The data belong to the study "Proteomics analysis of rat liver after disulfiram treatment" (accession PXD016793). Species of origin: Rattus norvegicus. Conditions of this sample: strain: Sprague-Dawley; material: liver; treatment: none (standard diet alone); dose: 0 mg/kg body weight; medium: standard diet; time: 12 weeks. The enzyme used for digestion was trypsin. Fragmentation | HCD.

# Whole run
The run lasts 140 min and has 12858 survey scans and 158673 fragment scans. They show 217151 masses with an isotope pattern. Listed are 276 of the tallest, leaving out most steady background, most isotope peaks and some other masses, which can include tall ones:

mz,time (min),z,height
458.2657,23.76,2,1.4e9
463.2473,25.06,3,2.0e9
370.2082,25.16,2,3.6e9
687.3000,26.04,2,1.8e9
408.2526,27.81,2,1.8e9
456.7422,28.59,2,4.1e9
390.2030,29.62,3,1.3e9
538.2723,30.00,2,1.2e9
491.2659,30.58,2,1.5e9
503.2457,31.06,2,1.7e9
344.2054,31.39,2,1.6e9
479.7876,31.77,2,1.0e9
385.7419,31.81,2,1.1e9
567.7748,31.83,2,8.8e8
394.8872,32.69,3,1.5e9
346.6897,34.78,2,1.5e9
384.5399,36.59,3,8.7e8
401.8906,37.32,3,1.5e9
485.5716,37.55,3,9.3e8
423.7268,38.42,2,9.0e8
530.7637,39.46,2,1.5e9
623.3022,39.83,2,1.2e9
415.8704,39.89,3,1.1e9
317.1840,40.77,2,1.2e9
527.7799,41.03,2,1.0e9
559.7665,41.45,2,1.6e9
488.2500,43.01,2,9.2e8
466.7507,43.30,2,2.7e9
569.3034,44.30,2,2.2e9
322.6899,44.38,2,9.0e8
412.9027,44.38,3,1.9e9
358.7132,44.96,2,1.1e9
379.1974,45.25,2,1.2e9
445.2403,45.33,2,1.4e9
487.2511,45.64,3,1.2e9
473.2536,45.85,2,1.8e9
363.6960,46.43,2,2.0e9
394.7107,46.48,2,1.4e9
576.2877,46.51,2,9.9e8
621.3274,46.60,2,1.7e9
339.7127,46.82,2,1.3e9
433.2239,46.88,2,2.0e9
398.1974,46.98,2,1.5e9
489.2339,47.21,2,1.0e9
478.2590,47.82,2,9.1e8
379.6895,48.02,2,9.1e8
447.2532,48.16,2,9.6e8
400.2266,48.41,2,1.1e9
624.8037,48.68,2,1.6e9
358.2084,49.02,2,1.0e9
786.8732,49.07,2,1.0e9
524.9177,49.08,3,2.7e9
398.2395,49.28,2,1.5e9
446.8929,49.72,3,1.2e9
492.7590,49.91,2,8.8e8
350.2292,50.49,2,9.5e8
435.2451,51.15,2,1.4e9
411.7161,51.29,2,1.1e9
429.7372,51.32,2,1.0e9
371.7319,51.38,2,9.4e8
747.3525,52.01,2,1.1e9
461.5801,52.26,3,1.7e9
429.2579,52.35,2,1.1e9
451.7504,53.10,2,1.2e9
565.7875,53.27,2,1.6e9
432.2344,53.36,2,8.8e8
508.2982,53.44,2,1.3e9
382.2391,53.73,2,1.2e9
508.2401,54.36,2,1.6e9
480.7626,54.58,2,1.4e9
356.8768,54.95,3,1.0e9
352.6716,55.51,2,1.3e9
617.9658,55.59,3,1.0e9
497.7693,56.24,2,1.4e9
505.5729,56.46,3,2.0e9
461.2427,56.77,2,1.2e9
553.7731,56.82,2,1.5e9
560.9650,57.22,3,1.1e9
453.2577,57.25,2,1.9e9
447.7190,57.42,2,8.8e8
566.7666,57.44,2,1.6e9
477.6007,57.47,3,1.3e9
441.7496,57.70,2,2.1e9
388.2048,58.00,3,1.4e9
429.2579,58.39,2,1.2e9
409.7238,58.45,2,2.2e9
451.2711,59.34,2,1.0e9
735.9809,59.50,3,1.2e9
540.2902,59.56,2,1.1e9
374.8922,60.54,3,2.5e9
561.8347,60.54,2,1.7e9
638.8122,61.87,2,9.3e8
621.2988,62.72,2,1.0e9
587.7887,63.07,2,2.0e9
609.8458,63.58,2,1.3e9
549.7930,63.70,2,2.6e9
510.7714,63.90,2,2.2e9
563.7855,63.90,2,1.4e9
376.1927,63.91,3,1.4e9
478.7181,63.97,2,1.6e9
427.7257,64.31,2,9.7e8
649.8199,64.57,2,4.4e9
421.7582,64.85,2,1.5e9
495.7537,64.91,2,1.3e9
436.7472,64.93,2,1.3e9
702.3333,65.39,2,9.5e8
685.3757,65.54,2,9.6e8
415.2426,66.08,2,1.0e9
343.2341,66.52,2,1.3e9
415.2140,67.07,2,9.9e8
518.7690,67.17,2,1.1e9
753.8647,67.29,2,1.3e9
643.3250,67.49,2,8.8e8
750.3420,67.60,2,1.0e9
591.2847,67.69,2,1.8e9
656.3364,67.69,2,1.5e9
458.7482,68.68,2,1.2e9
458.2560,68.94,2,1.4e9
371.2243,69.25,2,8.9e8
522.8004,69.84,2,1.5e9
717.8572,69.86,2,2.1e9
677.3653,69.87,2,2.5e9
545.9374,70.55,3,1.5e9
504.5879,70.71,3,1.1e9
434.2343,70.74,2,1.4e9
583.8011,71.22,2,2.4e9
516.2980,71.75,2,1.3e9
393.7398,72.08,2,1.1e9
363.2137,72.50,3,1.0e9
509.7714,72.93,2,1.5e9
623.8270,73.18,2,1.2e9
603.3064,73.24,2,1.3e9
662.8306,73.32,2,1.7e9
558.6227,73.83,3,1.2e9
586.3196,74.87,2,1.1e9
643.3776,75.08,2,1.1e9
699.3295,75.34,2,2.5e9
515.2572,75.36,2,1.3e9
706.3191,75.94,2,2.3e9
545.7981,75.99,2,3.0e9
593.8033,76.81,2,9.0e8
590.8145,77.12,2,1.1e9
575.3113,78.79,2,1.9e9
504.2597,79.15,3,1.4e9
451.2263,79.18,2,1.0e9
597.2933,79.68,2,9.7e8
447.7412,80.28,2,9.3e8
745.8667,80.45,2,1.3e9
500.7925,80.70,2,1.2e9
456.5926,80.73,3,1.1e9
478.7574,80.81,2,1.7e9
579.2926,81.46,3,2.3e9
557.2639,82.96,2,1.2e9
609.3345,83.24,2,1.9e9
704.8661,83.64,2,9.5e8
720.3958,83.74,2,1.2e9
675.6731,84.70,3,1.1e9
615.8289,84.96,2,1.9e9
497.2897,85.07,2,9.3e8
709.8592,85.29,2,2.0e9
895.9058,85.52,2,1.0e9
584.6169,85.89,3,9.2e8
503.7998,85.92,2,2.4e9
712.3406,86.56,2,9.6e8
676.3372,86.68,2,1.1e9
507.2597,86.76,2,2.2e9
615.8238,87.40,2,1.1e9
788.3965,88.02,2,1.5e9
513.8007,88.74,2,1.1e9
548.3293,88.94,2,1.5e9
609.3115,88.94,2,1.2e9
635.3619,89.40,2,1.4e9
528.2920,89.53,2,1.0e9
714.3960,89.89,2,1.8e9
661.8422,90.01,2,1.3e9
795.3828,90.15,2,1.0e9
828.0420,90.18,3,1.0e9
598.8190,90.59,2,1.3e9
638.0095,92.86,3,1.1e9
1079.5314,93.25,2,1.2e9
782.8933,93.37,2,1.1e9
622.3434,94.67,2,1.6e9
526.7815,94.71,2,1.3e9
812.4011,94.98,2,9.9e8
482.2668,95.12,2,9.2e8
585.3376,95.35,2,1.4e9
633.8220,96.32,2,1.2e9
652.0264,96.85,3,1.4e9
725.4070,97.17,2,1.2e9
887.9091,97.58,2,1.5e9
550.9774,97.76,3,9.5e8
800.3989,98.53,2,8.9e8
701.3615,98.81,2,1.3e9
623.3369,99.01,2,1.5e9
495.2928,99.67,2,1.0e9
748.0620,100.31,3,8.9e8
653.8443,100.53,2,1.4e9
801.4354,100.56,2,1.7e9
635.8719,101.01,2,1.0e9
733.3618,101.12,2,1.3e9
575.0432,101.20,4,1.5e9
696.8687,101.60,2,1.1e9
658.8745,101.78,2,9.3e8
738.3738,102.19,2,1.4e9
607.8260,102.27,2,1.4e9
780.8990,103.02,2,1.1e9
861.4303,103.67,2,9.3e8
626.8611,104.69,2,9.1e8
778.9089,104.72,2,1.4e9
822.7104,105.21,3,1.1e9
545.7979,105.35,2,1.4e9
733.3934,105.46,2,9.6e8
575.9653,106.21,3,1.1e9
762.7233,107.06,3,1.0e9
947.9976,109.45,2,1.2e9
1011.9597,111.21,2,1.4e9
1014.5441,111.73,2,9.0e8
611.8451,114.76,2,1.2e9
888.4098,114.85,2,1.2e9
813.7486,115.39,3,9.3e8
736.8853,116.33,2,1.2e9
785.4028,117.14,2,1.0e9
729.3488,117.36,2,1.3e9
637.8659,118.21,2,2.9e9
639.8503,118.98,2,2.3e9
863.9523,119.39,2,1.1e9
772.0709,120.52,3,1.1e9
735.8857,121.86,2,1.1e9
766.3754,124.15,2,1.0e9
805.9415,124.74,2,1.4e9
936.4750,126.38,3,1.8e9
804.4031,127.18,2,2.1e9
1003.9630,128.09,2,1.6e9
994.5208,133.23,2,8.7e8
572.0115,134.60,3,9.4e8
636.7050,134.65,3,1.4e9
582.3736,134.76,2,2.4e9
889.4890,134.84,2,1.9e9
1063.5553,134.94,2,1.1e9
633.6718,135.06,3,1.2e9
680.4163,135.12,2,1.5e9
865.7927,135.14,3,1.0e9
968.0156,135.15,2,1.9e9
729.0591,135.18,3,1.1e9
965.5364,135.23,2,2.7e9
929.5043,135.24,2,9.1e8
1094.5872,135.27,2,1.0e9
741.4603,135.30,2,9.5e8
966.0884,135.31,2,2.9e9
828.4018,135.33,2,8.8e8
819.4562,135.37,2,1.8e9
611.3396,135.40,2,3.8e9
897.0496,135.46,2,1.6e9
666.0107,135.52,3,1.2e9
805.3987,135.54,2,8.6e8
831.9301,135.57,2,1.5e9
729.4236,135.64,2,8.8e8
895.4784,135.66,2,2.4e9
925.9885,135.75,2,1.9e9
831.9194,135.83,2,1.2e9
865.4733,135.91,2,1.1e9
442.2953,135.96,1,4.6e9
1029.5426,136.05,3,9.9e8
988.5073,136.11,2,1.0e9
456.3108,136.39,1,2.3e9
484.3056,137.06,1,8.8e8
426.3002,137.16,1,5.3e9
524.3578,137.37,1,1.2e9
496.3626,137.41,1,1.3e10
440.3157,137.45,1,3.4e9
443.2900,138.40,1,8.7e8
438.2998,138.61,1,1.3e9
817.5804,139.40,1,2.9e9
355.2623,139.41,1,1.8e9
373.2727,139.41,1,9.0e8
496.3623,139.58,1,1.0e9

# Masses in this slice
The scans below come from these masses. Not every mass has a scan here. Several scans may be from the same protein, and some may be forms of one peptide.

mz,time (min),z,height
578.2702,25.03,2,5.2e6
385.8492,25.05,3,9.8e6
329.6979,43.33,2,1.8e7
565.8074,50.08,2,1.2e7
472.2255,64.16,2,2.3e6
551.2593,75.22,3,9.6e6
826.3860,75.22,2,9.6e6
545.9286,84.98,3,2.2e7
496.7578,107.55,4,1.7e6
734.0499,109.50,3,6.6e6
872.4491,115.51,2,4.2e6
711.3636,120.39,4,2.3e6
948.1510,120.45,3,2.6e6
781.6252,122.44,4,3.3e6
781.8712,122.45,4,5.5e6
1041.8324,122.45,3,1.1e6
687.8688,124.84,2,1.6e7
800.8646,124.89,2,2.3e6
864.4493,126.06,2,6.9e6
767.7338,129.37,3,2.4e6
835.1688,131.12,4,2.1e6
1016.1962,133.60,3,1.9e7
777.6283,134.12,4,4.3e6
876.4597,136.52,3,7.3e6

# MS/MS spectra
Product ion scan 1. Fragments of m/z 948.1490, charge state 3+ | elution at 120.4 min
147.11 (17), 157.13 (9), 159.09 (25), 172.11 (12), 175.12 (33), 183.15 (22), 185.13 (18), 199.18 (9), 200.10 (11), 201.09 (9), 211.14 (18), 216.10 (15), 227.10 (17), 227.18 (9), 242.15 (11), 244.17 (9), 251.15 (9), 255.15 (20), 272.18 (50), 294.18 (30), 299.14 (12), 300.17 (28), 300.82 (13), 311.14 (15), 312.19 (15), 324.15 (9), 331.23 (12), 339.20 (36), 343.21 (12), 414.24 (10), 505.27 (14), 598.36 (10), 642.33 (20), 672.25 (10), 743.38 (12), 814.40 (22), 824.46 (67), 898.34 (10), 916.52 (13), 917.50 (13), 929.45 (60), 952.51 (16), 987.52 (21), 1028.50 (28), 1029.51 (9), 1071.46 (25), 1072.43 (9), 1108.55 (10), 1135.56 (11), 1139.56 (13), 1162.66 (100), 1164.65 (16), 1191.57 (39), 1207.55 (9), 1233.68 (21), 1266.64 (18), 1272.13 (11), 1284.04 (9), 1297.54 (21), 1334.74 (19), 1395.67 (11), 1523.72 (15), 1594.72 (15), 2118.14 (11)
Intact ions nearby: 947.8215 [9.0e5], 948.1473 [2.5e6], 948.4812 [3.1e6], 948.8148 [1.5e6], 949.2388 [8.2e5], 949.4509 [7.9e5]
Candidate peptides:
- WLAEQTGVHIIAGAGFYVDATHSAATR (very likely, 90%)
Protein: N-acetyltaurine hydrolase (Pter, Q63530)
Peak labels: y1 = 175.12, y5 = 505.27, y6 = 642.33, y7 = 743.38, y8 = 814.40, y9 = 929.45, y10 = 1028.50, y11 = 1191.57, y13 = 1395.67, y15 = 1523.72, y25(2+) = 1272.13, b2 = 300.17, a2 = 272.18, a3 = 343.21, int. AGA = 200.10, int. IAG = 242.15, imm W = 159.09

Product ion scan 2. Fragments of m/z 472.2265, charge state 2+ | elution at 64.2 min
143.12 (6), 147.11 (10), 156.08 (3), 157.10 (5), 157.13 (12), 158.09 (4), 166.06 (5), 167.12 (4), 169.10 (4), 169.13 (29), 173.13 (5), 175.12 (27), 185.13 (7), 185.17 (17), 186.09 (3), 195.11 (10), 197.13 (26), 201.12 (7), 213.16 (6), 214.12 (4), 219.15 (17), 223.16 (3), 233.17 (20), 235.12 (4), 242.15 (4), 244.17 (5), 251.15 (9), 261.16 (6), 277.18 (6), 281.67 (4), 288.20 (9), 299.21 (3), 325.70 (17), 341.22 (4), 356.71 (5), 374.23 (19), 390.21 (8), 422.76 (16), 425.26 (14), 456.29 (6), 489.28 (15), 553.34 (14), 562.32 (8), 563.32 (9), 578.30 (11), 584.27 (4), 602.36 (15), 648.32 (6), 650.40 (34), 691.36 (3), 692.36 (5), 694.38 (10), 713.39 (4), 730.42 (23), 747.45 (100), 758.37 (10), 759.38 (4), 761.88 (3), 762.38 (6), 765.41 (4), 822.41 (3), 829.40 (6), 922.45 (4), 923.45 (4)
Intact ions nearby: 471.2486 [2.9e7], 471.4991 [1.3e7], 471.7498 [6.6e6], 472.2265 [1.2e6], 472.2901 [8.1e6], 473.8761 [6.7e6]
Candidate peptides: no reliable match

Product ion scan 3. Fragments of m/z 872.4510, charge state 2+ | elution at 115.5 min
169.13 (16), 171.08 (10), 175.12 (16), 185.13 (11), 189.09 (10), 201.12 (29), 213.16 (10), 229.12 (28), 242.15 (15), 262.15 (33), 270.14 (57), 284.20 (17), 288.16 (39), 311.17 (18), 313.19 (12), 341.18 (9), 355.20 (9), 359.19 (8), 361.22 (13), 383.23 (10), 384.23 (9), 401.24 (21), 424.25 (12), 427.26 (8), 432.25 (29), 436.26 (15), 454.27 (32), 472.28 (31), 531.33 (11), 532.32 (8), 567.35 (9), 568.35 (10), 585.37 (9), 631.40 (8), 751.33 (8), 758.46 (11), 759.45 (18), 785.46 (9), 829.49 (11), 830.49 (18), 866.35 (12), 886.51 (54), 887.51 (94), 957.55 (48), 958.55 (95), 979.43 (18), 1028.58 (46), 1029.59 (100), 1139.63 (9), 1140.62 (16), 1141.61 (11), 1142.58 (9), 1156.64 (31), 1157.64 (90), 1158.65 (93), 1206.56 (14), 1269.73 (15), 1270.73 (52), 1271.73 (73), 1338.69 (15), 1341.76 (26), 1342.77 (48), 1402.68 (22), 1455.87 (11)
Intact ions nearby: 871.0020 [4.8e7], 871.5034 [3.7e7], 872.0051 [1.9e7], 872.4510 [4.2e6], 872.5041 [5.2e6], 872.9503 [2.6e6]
Candidate peptides:
- EVIPVNILDAQEEM(ox)K (very likely, 90%)
Protein: Bifunctional glutamate/proline--tRNA ligase (Eprs1, A0A8I6GJ92)
Peak labels: y6 = 751.33, y7 = 866.35, y8 = 979.43, y10 = 1206.56, y12 = 1402.68, b2 = 229.12, y3-CH4SO = 359.19, y12-CH4SO = 1338.69, a2 = 201.12
Likely also present: STVLALQAAGAQVVAVSR/2 at m/z 871.00, with y1 = 175.12, b2 = 189.09, y2 = 262.15, b3 = 288.16, y3 = 361.22, b4 = 401.24, y4 = 432.25, b5 = 472.28, y5 = 531.33, y8 = 829.49, y9 = 886.51, y10 = 957.55, y11 = 1028.58, y12 = 1156.64

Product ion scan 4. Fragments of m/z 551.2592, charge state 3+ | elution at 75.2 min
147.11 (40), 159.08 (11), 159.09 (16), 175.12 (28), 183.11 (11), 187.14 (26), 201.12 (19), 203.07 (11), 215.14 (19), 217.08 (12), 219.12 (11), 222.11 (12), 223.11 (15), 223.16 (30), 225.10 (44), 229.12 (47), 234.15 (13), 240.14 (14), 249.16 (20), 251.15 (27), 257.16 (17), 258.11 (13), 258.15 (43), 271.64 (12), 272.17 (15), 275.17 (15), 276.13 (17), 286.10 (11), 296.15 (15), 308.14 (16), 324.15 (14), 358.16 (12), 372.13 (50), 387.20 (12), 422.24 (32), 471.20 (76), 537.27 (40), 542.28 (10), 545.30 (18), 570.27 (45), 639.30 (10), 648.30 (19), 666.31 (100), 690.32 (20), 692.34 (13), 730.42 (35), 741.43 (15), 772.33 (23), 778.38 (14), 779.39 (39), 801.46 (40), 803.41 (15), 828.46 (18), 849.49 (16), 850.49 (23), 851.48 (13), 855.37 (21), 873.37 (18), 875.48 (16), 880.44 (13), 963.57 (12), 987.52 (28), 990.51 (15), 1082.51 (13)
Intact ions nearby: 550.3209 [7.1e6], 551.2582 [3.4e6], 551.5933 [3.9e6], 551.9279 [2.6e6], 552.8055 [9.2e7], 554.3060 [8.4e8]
Candidate peptides:
- SHM(ox)VVSDTLEDFQK (near certain, 99%)
Protein: Bifunctional glutamate/proline--tRNA ligase (Eprs1, A0A8I6GJ92)
Peak labels: y1 = 147.11, y2 = 275.17, y3 = 422.24, y4 = 537.27, y5 = 666.31, y6 = 779.39, y7 = 880.44, y9 = 1082.51, b2 = 225.10, b3 = 372.13, b4 = 471.20, b5 = 570.27, b7 = 772.33, b8 = 873.37, y2-H2O = 257.16, y2-NH3 = 258.15, y5-H2O = 648.30, b3-CH4SO = 308.14, b6-H2O = 639.30, b8-H2O = 855.37, a5 = 542.28, int. TL-CO = 187.14, int. SD = 203.07, int. TL = 215.14, int. DT = 217.08, int. FQ = 276.13, int. LED = 358.16

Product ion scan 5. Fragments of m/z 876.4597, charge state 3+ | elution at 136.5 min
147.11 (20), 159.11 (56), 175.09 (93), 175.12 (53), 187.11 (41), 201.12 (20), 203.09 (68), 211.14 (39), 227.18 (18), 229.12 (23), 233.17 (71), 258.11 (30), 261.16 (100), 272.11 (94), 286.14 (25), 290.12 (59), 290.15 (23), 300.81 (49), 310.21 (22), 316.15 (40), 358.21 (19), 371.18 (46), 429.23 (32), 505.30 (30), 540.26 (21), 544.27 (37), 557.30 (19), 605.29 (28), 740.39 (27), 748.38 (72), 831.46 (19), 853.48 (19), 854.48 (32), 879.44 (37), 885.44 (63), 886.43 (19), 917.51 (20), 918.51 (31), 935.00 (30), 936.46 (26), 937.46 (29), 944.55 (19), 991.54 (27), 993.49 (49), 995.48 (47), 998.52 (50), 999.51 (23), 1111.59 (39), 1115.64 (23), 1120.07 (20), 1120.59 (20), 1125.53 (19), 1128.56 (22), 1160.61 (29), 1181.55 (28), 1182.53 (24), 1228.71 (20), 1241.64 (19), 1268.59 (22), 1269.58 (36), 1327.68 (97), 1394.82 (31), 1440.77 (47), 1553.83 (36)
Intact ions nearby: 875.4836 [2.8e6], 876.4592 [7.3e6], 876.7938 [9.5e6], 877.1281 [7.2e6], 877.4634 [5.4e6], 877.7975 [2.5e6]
Candidate peptides:
- AMSVEQLTDVLISEILHGADGTSIK (near certain, 99%)
Protein: N-acetyltaurine hydrolase (Pter, Q63530)
Peak labels: y1 = 147.11, y5 = 505.30, y8 = 748.38, y9 = 885.44, y10 = 998.52, y11 = 1111.59, y13 = 1327.68, y14 = 1440.77, y15 = 1553.83, y18(2+) = 935.00, y19(2+) = 991.54, b2 = 203.09, b3 = 290.12, y22-H2O(2+) = 1160.61, b3-H2O = 272.11, b4-H2O = 371.18, a2 = 175.09, int. SVE = 316.15, int. LTDV = 429.23

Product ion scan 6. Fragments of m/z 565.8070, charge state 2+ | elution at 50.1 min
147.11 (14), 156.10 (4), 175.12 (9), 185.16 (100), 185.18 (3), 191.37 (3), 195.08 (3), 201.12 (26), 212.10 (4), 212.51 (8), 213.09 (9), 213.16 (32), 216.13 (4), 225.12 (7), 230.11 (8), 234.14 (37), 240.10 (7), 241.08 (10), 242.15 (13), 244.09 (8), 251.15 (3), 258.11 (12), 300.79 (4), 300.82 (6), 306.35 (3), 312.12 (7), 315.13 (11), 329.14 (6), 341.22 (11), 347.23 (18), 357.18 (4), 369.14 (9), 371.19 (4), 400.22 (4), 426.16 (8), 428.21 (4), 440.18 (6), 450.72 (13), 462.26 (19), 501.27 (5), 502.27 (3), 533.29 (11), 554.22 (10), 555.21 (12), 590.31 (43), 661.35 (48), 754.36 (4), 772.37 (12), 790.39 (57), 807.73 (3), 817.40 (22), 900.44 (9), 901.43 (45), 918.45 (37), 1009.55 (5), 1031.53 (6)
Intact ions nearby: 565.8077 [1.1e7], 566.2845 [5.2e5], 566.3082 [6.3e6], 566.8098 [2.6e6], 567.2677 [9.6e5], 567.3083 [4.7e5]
Candidate peptides:
- VLQEAGADISK (near certain, 99%)
Protein: N-acetyltaurine hydrolase (Pter, Q63530)
Peak labels: y1 = 147.11, y2 = 234.14, y3 = 347.23, y4 = 462.26, y5 = 533.29, y6 = 590.31, y7 = 661.35, y8 = 790.39, y9 = 918.45, b2 = 213.16, b3 = 341.22, y2-H2O = 216.13, y9-H2O = 900.44, y9-NH3 = 901.43, y9-H2O(2+) = 450.72, a2 = 185.16, int. IS = 201.12, int. QE-CO = 230.11, int. QE-H2O = 240.10, int. LQ = 242.15, int. GAD = 244.09, int. QE = 258.11, int. AGAD = 315.13, int. QEA = 329.14, int. GADI = 357.18, int. LQE = 371.19

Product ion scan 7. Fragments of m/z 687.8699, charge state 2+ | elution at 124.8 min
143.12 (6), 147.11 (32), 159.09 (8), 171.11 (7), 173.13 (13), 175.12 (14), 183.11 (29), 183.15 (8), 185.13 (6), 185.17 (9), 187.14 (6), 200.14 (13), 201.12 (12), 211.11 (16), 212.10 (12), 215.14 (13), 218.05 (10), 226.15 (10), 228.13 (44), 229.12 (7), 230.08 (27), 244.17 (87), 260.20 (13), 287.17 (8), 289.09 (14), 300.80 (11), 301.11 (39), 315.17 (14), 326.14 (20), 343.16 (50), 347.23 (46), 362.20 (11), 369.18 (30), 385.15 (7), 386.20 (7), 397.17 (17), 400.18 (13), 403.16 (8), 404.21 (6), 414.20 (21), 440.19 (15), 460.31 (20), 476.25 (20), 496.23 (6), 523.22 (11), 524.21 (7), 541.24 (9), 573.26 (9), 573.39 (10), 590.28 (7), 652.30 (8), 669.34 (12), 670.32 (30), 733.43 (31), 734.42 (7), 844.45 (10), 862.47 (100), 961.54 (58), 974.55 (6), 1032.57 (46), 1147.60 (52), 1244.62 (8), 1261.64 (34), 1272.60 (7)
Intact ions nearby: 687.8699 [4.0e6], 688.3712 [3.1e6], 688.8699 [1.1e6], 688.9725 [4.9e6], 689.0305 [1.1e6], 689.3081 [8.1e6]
Candidate peptides:
- INDAVEC(cam)LLSLK (near certain, 99%)
Protein: Bifunctional glutamate/proline--tRNA ligase (Eprs1, A0A8I6GJ92)
Peak labels: y1 = 147.11, y2 = 260.20, y3 = 347.23, y4 = 460.31, y5 = 573.39, y6 = 733.43, y7 = 862.47, y8 = 961.54, y9 = 1032.57, y10 = 1147.60, y11 = 1261.64, b2 = 228.13, b3 = 343.16, b4 = 414.20, y7-H2O = 844.45, y11-NH3 = 1244.62, b2-NH3 = 211.11, b3-NH3 = 326.14, b4-NH3 = 397.17, b5-NH3 = 496.23, a2 = 200.14, a3 = 315.17, a4 = 386.20, int. AV-CO = 143.12, int. AV = 171.11, int. LS-CO = 173.13, int. LS-H2O = 183.11, int. LS = 201.12, int. VE = 229.12, int. ND = 230.08, int. NDA = 301.11, int. EC(cam)L-H2O = 385.15, int. NDAV = 400.18, int. EC(cam)L = 403.16

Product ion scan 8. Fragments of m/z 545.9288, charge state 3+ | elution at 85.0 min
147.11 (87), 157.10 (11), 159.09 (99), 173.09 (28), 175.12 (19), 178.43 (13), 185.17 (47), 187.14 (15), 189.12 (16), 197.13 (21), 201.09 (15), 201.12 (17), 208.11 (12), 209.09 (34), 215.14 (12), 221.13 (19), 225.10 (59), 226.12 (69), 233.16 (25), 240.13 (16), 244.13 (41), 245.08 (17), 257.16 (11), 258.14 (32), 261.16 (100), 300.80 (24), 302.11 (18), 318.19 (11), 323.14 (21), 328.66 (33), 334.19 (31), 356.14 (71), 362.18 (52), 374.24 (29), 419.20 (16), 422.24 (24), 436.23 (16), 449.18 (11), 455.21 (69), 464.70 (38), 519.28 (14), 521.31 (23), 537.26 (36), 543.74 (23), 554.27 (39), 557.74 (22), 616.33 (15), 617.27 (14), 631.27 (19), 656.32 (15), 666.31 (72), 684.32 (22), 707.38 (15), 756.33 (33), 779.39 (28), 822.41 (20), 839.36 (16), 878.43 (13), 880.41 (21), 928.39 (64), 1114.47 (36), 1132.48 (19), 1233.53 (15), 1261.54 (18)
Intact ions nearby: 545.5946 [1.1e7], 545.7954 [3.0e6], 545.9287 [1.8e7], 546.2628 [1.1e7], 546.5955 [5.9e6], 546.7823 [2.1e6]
Compared with scan 4, this peptide measures about 15.99 Da lighter. Shared peaks include that scan's b2, y1, y3, y4, y5 and y6. Moved by the same mass: scan 4's b3 to 356.14, b4 to 455.21, b5 to 554.27, b7 to 756.33.
Candidate peptides:
- SHMVVSDTLEDFQK (near certain, 99%)
Protein: Bifunctional glutamate/proline--tRNA ligase (Eprs1, A0A8I6GJ92)
Peak labels: y1 = 147.11, y3 = 422.24, y4 = 537.26, y5 = 666.31, y6 = 779.39, b2 = 225.10, b3 = 356.14, b4 = 455.21, b5 = 554.27, b7 = 756.33, y2-H2O = 257.16, y2-NH3 = 258.14, b8-H2O = 839.36

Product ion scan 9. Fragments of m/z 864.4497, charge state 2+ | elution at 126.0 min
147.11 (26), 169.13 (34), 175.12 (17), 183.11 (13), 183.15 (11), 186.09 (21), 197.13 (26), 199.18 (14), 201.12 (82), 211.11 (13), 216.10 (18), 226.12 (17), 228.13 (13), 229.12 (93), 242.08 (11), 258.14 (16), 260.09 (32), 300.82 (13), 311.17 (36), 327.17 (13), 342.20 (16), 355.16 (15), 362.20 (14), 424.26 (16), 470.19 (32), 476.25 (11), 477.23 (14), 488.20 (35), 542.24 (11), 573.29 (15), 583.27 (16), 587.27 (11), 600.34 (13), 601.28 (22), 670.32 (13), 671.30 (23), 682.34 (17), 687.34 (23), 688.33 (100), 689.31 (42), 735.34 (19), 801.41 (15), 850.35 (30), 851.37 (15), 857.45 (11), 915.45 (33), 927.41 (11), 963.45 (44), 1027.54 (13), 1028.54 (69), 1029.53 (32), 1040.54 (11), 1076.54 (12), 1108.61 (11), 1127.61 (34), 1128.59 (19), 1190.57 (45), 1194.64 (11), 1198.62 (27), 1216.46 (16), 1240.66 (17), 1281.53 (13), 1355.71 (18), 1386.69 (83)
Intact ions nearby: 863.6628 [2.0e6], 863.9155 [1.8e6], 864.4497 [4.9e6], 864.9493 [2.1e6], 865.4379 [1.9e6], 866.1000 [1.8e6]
Against scan 3, the neutral mass is about 16.00 Da lighter. Shared peaks include scan 3's b2. Moved by the same mass: scan 3's y6 to 735.34, y7 to 850.35, y8 to 963.45, y10 to 1190.57, y12 to 1386.69.
Candidate peptides:
- EVIPVNILDAQEEMK (near certain, 99%)
Protein: Bifunctional glutamate/proline--tRNA ligase (Eprs1, A0A8I6GJ92)
Peak labels: y1 = 147.11, y6 = 735.34, y7 = 850.35, y8 = 963.45, y9 = 1076.54, y10 = 1190.57, y12 = 1386.69, b2 = 229.12, b3 = 342.20, y10-NH3(2+) = 587.27, b2-H2O = 211.11, a2 = 201.12, int. PVN = 311.17, int. IPVN = 424.26

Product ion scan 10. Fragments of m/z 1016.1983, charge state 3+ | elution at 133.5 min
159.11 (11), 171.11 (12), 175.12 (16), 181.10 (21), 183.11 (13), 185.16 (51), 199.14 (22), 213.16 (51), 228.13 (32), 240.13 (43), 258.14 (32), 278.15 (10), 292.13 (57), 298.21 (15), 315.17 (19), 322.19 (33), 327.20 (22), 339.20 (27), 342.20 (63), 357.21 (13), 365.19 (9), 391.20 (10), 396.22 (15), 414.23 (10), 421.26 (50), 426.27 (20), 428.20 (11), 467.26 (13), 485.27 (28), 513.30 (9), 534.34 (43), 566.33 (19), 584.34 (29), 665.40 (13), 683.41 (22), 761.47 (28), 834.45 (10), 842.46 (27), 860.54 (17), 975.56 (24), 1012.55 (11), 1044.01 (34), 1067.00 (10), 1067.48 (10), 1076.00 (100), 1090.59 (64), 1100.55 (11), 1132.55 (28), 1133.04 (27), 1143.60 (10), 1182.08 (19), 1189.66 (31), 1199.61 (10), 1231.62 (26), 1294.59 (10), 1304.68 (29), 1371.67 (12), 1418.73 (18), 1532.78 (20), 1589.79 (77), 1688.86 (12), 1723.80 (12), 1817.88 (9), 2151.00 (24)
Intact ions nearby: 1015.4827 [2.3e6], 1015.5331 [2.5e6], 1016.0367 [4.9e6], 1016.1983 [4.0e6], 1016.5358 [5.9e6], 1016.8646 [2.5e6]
Candidate peptides:
- VASVQVVVIPC(cam)GITNTLSEEDREALM(ox)AK via the M+1 peak (very likely, 90%)
Protein: Bifunctional glutamate/proline--tRNA ligase (Eprs1, A0A8I6GJ92)
Peak labels: y3 = 365.19, y7 = 834.45, y11 = 1294.59, y15 = 1723.80, y19 = 2151.00, y19(2+) = 1076.00, y20(2+) = 1132.55, y21(2+) = 1182.08, y22(2+) = 1231.62, b2 = 171.11, b3 = 258.14, b4 = 357.21, b5 = 485.27, b6 = 584.34, b7 = 683.41, y19-CH4SO(2+) = 1044.01, y19-H2O(2+) = 1067.00, y19-NH3(2+) = 1067.48, y20-CH4SO(2+) = 1100.55, y22-CH4SO(2+) = 1199.61, b3-H2O = 240.13, b4-H2O = 339.20, b5-H2O = 467.26, b6-H2O = 566.33, b7-H2O = 665.40, int. VVV = 298.21, int. SVQ = 315.17, int. VQV = 327.20, int. SVQV = 414.23, int. VQVV = 426.27, int. IPC(cam)G = 428.20

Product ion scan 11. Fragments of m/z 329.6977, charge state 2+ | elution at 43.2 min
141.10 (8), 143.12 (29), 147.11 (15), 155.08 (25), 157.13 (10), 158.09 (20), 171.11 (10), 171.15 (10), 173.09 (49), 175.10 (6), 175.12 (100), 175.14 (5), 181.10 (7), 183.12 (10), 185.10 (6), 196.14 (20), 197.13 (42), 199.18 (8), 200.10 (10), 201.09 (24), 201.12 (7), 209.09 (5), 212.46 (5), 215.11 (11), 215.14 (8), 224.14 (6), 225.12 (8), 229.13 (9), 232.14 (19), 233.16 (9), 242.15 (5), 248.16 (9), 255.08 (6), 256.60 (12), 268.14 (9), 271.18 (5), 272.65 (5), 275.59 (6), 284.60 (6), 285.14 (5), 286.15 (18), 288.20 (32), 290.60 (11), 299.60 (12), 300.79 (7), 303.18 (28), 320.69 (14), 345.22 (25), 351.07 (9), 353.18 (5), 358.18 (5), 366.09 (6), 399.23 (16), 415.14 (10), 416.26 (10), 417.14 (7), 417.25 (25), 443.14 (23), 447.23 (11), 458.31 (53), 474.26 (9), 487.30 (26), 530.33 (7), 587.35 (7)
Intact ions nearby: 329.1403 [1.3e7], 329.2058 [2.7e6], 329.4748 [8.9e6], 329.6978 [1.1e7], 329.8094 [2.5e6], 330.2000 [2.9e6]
Candidate peptides: not identified

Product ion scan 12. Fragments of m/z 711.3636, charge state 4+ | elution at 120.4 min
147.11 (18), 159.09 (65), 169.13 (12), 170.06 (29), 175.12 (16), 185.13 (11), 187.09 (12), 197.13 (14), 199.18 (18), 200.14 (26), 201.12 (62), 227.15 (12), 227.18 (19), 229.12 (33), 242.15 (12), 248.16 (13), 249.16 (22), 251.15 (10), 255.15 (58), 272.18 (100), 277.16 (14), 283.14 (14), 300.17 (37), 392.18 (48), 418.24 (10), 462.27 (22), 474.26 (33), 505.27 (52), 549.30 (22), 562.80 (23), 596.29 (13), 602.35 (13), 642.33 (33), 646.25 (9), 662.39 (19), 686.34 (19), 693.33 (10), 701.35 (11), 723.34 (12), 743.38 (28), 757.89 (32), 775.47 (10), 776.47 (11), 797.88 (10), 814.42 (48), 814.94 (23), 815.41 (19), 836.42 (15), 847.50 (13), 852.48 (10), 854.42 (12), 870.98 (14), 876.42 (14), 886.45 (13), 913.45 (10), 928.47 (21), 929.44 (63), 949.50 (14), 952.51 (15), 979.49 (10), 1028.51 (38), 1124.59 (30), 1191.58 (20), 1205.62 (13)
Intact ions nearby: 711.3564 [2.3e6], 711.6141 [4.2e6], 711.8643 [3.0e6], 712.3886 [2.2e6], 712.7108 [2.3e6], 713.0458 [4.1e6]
Same neutral mass as scan 1, at another charge and at about the same time. The peaks in common include that scan's y1, y5, y6, y7, y8, y9, y10 and y11.
Candidate peptides:
- WLAEQTGVHIIAGAGFYVDATHSAATR (near certain, 99%)
Protein: N-acetyltaurine hydrolase (Pter, Q63530)
Peak labels: y1 = 175.12, y4 = 418.24, y5 = 505.27, y6 = 642.33, y7 = 743.38, y8 = 814.42, y9 = 929.44, y10 = 1028.51, y11 = 1191.58, y11(2+) = 596.29, y16(2+) = 797.88, y17(2+) = 854.42, y19(2+) = 979.49, b2 = 300.17, a2 = 272.18, int. IAG = 242.15, imm W = 159.09

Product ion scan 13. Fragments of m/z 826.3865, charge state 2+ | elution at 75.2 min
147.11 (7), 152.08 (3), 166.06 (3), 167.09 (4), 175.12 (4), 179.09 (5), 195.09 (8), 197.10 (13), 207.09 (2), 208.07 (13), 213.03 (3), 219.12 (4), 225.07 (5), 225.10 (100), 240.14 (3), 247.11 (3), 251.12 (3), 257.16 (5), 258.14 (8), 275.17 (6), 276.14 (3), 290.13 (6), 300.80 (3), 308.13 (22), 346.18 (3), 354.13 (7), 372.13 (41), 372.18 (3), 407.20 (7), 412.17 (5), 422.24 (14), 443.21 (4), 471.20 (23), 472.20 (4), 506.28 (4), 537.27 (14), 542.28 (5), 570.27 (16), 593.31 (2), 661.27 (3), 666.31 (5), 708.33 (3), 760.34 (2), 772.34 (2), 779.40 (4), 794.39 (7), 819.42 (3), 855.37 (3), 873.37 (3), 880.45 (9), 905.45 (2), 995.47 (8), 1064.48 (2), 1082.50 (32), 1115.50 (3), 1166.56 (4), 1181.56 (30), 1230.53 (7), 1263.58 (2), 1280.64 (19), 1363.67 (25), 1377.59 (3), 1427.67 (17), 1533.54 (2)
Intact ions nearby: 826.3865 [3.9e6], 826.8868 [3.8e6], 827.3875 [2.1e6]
The same neutral mass as scan 4, in a different charge state and at about the same time. The peaks in common include scan 4's y1, y2, y3, y4, y5, y6, y7 and y9.
Candidate peptides:
- SHM(ox)VVSDTLEDFQK (near certain, 99%)
Protein: Bifunctional glutamate/proline--tRNA ligase (Eprs1, A0A8I6GJ92)
Peak labels: y1 = 147.11, y2 = 275.17, y3 = 422.24, y4 = 537.27, y5 = 666.31, y6 = 779.40, y7 = 880.45, y8 = 995.47, y9 = 1082.50, y10 = 1181.56, y11 = 1280.64, y12 = 1427.67, b2 = 225.10, b3 = 372.13, b4 = 471.20, b5 = 570.27, b7 = 772.34, b8 = 873.37, b10 = 1115.50, b11 = 1230.53, b12 = 1377.59, y2-H2O = 257.16, y2-NH3 = 258.14, y9-H2O = 1064.48, y12-CH4SO = 1363.67, b2-H2O = 207.09, b3-CH4SO = 308.13, b3-H2O = 354.13, b4-CH4SO = 407.20, b5-CH4SO = 506.28, b6-CH4SO = 593.31, b7-CH4SO = 708.33, b8-H2O = 855.37, a2 = 197.10, a4 = 443.21, a5 = 542.28, prec-CH4SO(2+) = 794.39, int. M(ox)V-CO = 219.12, int. M(ox)V = 247.11, int. FQ = 276.14, int. M(ox)VV = 346.18

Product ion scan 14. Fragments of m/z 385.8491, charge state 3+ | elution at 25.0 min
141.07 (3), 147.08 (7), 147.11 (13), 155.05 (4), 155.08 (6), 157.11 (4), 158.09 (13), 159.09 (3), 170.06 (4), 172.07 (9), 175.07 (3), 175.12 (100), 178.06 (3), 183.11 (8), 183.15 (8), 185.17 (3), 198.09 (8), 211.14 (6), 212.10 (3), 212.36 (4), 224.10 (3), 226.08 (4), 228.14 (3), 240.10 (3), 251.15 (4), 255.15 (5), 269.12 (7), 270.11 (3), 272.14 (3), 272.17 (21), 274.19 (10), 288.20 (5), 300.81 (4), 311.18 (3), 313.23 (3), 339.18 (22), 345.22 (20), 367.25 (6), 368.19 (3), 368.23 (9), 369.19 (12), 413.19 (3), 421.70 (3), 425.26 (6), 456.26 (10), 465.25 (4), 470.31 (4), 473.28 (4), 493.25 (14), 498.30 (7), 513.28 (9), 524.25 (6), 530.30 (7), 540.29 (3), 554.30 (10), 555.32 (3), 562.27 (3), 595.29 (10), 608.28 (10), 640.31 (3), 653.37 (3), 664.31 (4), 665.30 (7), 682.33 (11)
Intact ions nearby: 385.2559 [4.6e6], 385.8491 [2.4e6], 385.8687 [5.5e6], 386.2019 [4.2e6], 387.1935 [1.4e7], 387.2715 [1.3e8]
Candidate peptides:
- GNAAC(cam)QEHLR (near certain, 98%)
Protein: Bifunctional glutamate/proline--tRNA ligase (Eprs1, A0A8I6GJ92)
Peak labels: y1 = 175.12, y2 = 288.20, y3 = 425.26, y4 = 554.30, y6(2+) = 421.70, b2 = 172.07, y1-H2O = 157.11, y1-NH3 = 158.09, y6-NH3(2+) = 413.19, b2-NH3 = 155.05, b3-NH3 = 226.08

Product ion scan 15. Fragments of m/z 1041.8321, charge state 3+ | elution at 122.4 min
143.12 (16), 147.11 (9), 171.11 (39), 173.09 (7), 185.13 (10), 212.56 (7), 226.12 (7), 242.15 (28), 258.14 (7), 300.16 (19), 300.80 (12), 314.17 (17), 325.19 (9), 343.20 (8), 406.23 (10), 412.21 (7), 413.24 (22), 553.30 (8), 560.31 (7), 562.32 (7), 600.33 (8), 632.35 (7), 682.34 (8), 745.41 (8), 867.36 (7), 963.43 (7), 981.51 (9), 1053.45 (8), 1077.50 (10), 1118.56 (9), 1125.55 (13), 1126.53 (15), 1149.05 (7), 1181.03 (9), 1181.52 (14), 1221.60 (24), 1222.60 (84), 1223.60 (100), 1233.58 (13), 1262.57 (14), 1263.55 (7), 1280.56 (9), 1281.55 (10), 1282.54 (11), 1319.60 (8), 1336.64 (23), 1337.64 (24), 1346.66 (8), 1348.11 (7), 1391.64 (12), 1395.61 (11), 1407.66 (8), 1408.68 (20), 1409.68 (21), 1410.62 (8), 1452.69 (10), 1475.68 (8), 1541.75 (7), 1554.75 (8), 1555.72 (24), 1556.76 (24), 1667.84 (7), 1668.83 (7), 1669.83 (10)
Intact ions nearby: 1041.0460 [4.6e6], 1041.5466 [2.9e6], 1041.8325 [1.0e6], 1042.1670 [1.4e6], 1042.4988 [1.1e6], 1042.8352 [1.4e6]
Candidate peptides:
- VAATSGLYGSNLM(ox)EHTEIDHWLEFSATK (very likely, 90%)
Protein: Bifunctional glutamate/proline--tRNA ligase (Eprs1, A0A8I6GJ92)
Peak labels: y1 = 147.11, y4 = 406.23, y5 = 553.30, y6 = 682.34, y8 = 981.51, y9 = 1118.56, y10 = 1233.58, y11 = 1346.66, y20(2+) = 1181.03, y21(2+) = 1262.57, b2 = 171.11, b3 = 242.15, b4 = 343.20, b7 = 600.33, y20-CH4SO(2+) = 1149.05, b4-H2O = 325.19, b5-H2O = 412.21, a2 = 143.12, int. SGL = 258.14

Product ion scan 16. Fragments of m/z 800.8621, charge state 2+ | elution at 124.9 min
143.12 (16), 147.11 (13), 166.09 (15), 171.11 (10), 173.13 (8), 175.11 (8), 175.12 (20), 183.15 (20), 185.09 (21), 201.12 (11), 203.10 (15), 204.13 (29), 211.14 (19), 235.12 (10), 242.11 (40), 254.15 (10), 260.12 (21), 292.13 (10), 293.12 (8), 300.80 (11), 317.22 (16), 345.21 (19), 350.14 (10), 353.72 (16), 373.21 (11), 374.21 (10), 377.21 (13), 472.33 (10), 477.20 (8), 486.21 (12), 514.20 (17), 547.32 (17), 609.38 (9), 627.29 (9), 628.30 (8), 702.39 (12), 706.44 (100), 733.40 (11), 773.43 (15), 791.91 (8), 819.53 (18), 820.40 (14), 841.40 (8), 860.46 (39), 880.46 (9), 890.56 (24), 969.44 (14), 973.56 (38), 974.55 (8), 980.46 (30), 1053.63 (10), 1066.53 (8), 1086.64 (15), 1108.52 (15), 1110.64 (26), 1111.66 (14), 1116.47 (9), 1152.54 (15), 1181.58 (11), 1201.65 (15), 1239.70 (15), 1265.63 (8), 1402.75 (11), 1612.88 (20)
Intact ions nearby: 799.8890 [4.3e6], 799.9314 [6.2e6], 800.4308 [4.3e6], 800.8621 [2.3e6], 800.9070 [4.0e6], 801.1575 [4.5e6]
Candidate peptides:
- (pyro)-QFAYQC(cam)SWGLTTR (very likely, 90%)
Protein: Bifunctional glutamate/proline--tRNA ligase (Eprs1, A0A8I6GJ92)
Peak labels: y1 = 175.12, y3 = 377.21, y5 = 547.32, y6 = 733.40, y8 = 980.46, y9 = 1108.52, y10-H2O(2+) = 627.29
Likely also present: TTGIVM(ox)DSGDGVTHTVPIYEGYALPHAILR/4 at m/z 800.66, with b2 = 203.10, b3 = 260.12, b4 = 373.21, y5 = 609.38, y6 = 706.44, y8 = 890.56, y10 = 1110.64, y12 = 1402.75, y14 = 1612.88

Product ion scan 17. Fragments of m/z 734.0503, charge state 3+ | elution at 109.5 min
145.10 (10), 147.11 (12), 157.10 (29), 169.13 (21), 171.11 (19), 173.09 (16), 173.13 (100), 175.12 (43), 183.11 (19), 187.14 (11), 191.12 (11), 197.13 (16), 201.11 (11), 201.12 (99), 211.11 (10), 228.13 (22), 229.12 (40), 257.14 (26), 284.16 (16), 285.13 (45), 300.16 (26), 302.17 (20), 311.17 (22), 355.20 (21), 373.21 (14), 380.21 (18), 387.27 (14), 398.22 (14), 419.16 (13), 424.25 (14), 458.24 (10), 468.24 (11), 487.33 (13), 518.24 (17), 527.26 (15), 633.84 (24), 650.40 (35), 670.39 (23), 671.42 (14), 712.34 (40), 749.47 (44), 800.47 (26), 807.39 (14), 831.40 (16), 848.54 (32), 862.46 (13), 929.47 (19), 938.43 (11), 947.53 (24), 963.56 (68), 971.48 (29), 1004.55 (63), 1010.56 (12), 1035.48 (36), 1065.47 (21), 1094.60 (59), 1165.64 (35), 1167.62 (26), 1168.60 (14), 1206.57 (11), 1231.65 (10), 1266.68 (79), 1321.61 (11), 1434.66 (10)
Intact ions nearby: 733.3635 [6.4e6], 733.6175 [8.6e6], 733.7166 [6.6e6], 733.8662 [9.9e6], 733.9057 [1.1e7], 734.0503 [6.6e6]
Candidate peptides:
- EVIPVNILDAQEEM(ox)KEVAR via the M+1 peak (likely, 80%)
Protein: Bifunctional glutamate/proline--tRNA ligase (Eprs1, A0A8I6GJ92), if the peptide is right
Peak labels: y1 = 175.12, y10 = 1206.57, y11 = 1321.61, y14(2+) = 831.40, y16(2+) = 929.47, b2 = 229.12, b2-H2O = 211.11, a2 = 201.12

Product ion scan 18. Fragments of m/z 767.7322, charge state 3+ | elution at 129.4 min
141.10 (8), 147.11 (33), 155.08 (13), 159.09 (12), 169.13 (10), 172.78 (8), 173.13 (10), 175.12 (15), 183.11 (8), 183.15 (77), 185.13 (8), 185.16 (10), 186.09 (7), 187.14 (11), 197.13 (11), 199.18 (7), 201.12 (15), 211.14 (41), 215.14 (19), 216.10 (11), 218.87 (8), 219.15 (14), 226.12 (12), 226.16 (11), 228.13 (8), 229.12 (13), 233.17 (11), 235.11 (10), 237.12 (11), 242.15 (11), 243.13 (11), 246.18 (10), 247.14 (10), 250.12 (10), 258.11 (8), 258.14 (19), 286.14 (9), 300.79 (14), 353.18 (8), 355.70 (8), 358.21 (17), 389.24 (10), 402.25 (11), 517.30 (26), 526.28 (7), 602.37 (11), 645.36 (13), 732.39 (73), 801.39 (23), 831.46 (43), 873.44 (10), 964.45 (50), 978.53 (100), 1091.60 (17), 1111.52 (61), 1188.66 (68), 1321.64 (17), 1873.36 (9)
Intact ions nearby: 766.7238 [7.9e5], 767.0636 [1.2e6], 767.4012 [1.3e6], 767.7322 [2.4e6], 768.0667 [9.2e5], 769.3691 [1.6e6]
Candidate peptides:
- KLGVENC(cam)YFPIFVSQGALEK via the M+2 peak (near certain, 99%)
Protein: Bifunctional glutamate/proline--tRNA ligase (Eprs1, A0A8I6GJ92)
Peak labels: y1 = 147.11, y3 = 389.24, y5 = 517.30, y6 = 645.36, y7 = 732.39, y8 = 831.46, y9 = 978.53, y10 = 1091.60, y11 = 1188.66, b7 = 801.39, b8 = 964.45, b9 = 1111.52, b11 = 1321.64, y2-H2O = 258.14, b3-H2O(2+) = 141.10, int. PI-CO = 183.15, int. AL = 185.13, int. QG = 186.09, int. VE-CO = 201.12, int. PI = 211.14, int. LE-CO = 215.14, int. SQ = 216.10, int. FV-CO = 219.15, int. VE = 229.12, int. GAL = 242.15, int. LE = 243.13, int. FV = 247.14, int. GVE = 286.14, int. FPI = 358.21

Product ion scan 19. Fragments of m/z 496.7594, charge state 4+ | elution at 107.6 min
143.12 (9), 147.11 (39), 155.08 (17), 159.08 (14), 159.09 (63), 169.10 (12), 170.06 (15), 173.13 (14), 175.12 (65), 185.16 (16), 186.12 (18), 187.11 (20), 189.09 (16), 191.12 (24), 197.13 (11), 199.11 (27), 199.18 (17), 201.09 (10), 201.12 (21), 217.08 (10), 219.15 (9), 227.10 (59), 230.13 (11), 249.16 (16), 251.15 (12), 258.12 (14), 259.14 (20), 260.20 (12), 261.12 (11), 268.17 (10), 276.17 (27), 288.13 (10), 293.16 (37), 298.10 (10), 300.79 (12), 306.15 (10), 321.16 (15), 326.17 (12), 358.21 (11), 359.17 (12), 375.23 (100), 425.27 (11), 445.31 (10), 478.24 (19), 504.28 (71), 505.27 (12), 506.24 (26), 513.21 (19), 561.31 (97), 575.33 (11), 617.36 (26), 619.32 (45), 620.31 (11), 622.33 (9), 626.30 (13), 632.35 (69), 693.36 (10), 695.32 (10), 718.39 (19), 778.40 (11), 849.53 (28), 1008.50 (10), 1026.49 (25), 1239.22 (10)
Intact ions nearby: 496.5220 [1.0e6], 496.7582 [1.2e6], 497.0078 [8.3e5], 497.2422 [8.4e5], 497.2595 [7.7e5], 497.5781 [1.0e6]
Candidate peptides:
- EKNHIADFAPEVAWVTR via the M+1 peak (near certain, 99%)
Protein: Bifunctional glutamate/proline--tRNA ligase (Eprs1, A0A8I6GJ92)
Peak labels: y1 = 175.12, y2 = 276.17, y3 = 375.23, y4 = 561.31, y5 = 632.35, b5 = 622.33, b6 = 693.36, b8(2+) = 478.24, b9 = 1026.49, y2-NH3 = 259.14, y3-NH3 = 358.21, b9-H2O = 1008.50, int. PEV = 326.17, imm W = 159.09

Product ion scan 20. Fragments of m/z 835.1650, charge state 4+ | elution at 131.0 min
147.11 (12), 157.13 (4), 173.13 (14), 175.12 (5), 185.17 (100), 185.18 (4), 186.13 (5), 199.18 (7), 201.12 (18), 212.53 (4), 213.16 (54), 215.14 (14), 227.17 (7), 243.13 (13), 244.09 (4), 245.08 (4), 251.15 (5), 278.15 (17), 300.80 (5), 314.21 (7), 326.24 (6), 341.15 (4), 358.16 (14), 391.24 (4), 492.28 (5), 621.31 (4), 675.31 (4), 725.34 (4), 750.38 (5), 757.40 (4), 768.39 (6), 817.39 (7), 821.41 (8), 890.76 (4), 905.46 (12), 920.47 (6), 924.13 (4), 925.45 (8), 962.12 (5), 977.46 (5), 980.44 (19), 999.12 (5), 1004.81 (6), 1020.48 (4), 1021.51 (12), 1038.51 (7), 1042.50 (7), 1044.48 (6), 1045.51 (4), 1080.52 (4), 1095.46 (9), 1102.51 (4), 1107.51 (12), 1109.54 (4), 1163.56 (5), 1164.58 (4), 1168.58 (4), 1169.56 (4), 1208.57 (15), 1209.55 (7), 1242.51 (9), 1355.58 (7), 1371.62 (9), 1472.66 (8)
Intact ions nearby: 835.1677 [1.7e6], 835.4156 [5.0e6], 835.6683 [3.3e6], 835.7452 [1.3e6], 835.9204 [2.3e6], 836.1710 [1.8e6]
Candidate peptides:
- VILEDVAM(ox)LHIKPDQFTYTSDHFETIMK (near certain, 99%)
Protein: Bifunctional glutamate/proline--tRNA ligase (Eprs1, A0A8I6GJ92)
Peak labels: y1 = 147.11, y2 = 278.15, y3 = 391.24, y4 = 492.28, y6 = 768.39, y7 = 905.46, y8 = 1020.48, y9 = 1107.51, y10 = 1208.57, y11 = 1371.62, y12 = 1472.66, y16(2+) = 980.44, y17(2+) = 1044.48, y19(2+) = 1169.56, y25(3+) = 1004.81, y26(3+) = 1042.50, b2 = 213.16, b3 = 326.24, y6-H2O = 750.38, a2 = 185.17, int. IL-CO = 199.18, int. TI = 215.14, int. IL = 227.17, int. LE = 243.13, int. DQ = 244.09, int. ED = 245.08, int. LH = 251.15, int. PDQ = 341.15, int. LED = 358.16
Likely also present: TVILM(ox)DPFDDDLMK/2 at m/z 834.90, with b2 = 201.12, b3 = 314.21, y9 = 1095.46, y10 = 1242.51, y11 = 1355.58

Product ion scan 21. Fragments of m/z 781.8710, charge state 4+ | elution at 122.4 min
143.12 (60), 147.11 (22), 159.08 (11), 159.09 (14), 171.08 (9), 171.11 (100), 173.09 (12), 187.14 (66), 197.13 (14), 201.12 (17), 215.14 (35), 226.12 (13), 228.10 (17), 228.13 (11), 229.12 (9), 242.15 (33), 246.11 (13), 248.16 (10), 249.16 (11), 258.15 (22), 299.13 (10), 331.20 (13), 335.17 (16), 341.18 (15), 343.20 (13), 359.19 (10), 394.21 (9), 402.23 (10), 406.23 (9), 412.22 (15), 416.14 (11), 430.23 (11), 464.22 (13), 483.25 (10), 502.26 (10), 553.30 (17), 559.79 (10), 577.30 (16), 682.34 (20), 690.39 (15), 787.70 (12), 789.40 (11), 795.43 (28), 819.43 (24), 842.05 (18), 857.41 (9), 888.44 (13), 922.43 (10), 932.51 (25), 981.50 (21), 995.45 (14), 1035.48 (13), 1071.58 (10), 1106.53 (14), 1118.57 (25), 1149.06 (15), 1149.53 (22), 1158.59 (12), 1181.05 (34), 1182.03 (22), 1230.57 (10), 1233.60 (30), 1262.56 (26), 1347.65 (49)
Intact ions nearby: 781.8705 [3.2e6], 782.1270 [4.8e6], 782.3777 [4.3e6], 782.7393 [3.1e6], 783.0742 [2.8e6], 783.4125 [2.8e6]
Candidate peptides:
- VAATSGLYGSNLM(ox)EHTEIDHWLEFSATK via the M+1 peak (very likely, 85%)
- VAATSGLYGSN(deam)LM(ox)EHTEIDHWLEFSATK (long shot, 15%)
Protein: Bifunctional glutamate/proline--tRNA ligase (Eprs1, A0A8I6GJ92)
Peak labels for the first candidate: y1 = 147.11, y2 = 248.16, y4 = 406.23, y5 = 553.30, y6 = 682.34, y7 = 795.43, y8 = 981.50, y9 = 1118.57, y9(2+) = 559.79, y10 = 1233.60, y14(2+) = 857.41, y16(2+) = 995.45, y20(2+) = 1181.05, y20(3+) = 787.70, y21(2+) = 1262.56, y21(3+) = 842.05, y23(2+) = 1347.65, b2 = 171.11, b3 = 242.15, b4 = 343.20, b5 = 430.23, y21-CH4SO(2+) = 1230.57, b5-H2O = 412.22, a2 = 143.12, a5 = 402.23, int. SA = 159.08, int. AT = 173.09, int. ID-CO = 201.12, int. TSG-H2O = 228.10, int. NL = 228.13, int. ID = 229.12, int. TSG = 246.11, int. SGL = 258.15, int. TSGL = 359.19, imm W = 159.09

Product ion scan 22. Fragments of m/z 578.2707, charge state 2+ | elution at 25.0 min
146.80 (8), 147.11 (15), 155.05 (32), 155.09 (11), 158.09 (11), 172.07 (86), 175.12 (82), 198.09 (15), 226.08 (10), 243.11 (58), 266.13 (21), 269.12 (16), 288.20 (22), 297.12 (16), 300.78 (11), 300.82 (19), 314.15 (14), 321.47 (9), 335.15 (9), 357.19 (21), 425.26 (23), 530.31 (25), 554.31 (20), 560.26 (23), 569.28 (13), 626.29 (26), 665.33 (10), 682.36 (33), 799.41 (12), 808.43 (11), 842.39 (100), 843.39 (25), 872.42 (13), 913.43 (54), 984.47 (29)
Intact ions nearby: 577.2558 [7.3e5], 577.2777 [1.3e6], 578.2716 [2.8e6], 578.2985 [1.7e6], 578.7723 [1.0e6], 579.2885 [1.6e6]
Same neutral mass as scan 14, in a different charge state and at about the same time. Shared peaks include that scan's b2, y1, y2, y3 and y4.
Candidate peptides:
- GNAAC(cam)QEHLR (near certain, 99%)
Protein: Bifunctional glutamate/proline--tRNA ligase (Eprs1, A0A8I6GJ92)
Peak labels: y1 = 175.12, y2 = 288.20, y3 = 425.26, y4 = 554.31, y5 = 682.36, y6 = 842.39, y7 = 913.43, y8 = 984.47, b2 = 172.07, b3 = 243.11, b4 = 314.15, y1-NH3 = 158.09, y5-NH3 = 665.33, b2-NH3 = 155.05, b3-NH3 = 226.08, b4-NH3 = 297.12

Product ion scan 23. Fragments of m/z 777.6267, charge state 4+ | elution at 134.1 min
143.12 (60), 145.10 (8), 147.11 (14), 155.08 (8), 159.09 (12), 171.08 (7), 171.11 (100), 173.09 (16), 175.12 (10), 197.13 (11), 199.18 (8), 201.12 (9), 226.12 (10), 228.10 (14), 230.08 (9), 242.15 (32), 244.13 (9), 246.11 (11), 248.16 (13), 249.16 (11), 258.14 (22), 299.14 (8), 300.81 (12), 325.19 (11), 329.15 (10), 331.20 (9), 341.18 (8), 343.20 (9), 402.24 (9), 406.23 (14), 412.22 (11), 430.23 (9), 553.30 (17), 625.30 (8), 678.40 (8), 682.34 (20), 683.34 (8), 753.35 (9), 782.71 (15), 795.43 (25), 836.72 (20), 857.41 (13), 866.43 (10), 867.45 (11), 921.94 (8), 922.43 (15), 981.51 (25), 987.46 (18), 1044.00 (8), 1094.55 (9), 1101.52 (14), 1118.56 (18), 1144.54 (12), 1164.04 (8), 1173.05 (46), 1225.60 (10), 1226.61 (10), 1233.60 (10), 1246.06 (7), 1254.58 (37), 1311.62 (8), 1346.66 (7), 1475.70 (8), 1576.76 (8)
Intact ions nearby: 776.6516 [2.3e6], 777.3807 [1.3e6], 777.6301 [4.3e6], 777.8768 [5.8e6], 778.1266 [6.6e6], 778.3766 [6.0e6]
Relative to scan 15, this peptide measures about 16.00 Da lighter. Shared peaks include scan 15's y1, y4, y5, y6, y8, y9, y10 and y11. Shifted by that mass, divided by the ion's charge: scan 15's y20(2+) to 1173.05, y21(2+) to 1254.58.
Candidate peptides:
- VAATSGLYGSNLMEHTEIDHWLEFSATK (near certain, 99%)
Protein: Bifunctional glutamate/proline--tRNA ligase (Eprs1, A0A8I6GJ92)
Peak labels: y1 = 147.11, y2 = 248.16, y4 = 406.23, y5 = 553.30, y6 = 682.34, y7 = 795.43, y8 = 981.51, y9 = 1118.56, y10 = 1233.60, y11 = 1346.66, y12 = 1475.70, y13 = 1576.76, y14(2+) = 857.41, y15(2+) = 921.94, y16(2+) = 987.46, y17(2+) = 1044.00, y19(2+) = 1144.54, y20(2+) = 1173.05, y21(2+) = 1254.58, y21(3+) = 836.72, y24(3+) = 922.43, b2 = 171.11, b3 = 242.15, b4 = 343.20, b5 = 430.23, y9-NH3 = 1101.52, y20-H2O(2+) = 1164.04, y21-NH3(2+) = 1246.06, b4-H2O = 325.19, b5-H2O = 412.22, a2 = 143.12, a5 = 402.24, int. AT-CO = 145.10, int. AT-H2O = 155.08, int. AT = 173.09, int. AAT-H2O = 226.12, int. TSG-H2O = 228.10, int. AAT = 244.13, int. TSG = 246.11, int. SGL = 258.14, imm W = 159.09

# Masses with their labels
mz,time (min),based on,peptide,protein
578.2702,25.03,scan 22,GNAAC(cam)QEHLR,Eprs1
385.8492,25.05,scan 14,GNAAC(cam)QEHLR,Eprs1
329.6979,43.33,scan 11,not assigned,-
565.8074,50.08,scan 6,VLQEAGADISK,Pter
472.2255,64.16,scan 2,not assigned,-
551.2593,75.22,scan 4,SHM(ox)VVSDTLEDFQK,Eprs1
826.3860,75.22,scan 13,SHM(ox)VVSDTLEDFQK,Eprs1
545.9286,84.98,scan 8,SHMVVSDTLEDFQK,Eprs1
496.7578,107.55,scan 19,EKNHIADFAPEVAWVTR via the M+1 peak,Eprs1
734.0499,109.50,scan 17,EVIPVNILDAQEEM(ox)KEVAR via the M+1 peak (uncertain),"Eprs1, if the peptide is right"
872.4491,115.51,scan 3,EVIPVNILDAQEEM(ox)K,Eprs1
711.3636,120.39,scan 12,WLAEQTGVHIIAGAGFYVDATHSAATR,Pter
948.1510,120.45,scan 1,WLAEQTGVHIIAGAGFYVDATHSAATR,Pter
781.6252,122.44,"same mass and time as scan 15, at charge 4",VAATSGLYGSNLM(ox)EHTEIDHWLEFSATK,Eprs1
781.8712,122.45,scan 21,VAATSGLYGSNLM(ox)EHTEIDHWLEFSATK via the M+1 peak,Eprs1
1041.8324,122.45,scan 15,VAATSGLYGSNLM(ox)EHTEIDHWLEFSATK,Eprs1
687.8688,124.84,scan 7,INDAVEC(cam)LLSLK,Eprs1
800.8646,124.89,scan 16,(pyro)-QFAYQC(cam)SWGLTTR,Eprs1
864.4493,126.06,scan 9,EVIPVNILDAQEEMK,Eprs1
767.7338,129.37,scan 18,KLGVENC(cam)YFPIFVSQGALEK via the M+2 peak,Eprs1
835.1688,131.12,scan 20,VILEDVAM(ox)LHIKPDQFTYTSDHFETIMK,Eprs1
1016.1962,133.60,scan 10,VASVQVVVIPC(cam)GITNTLSEEDREALM(ox)AK via the M+1 peak,Eprs1
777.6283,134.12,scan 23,VAATSGLYGSNLMEHTEIDHWLEFSATK,Eprs1
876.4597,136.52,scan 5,AMSVEQLTDVLISEILHGADGTSIK,Pter

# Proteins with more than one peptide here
- Scans 1, 5, 6 and 12: 3 peptides of N-acetyltaurine hydrolase (Pter, Q63530). These scans cover residues 112-163 and 215-225 of its 349 residues.
- Scans 3, 4, 7, 8, 9, 10, 13, 14, 15, 16, 18, 19, 20, 21, 22 and 23: 10 peptides of Bifunctional glutamate/proline--tRNA ligase (Eprs1, A0A8I6GJ92). These scans cover residues 61-88, 130-139, 251-278, 521-535, 857-868, 1077-1113, 1273-1285, 1306-1333 and 1429-1442 of its 1519 residues. Scan 17 may belong here too.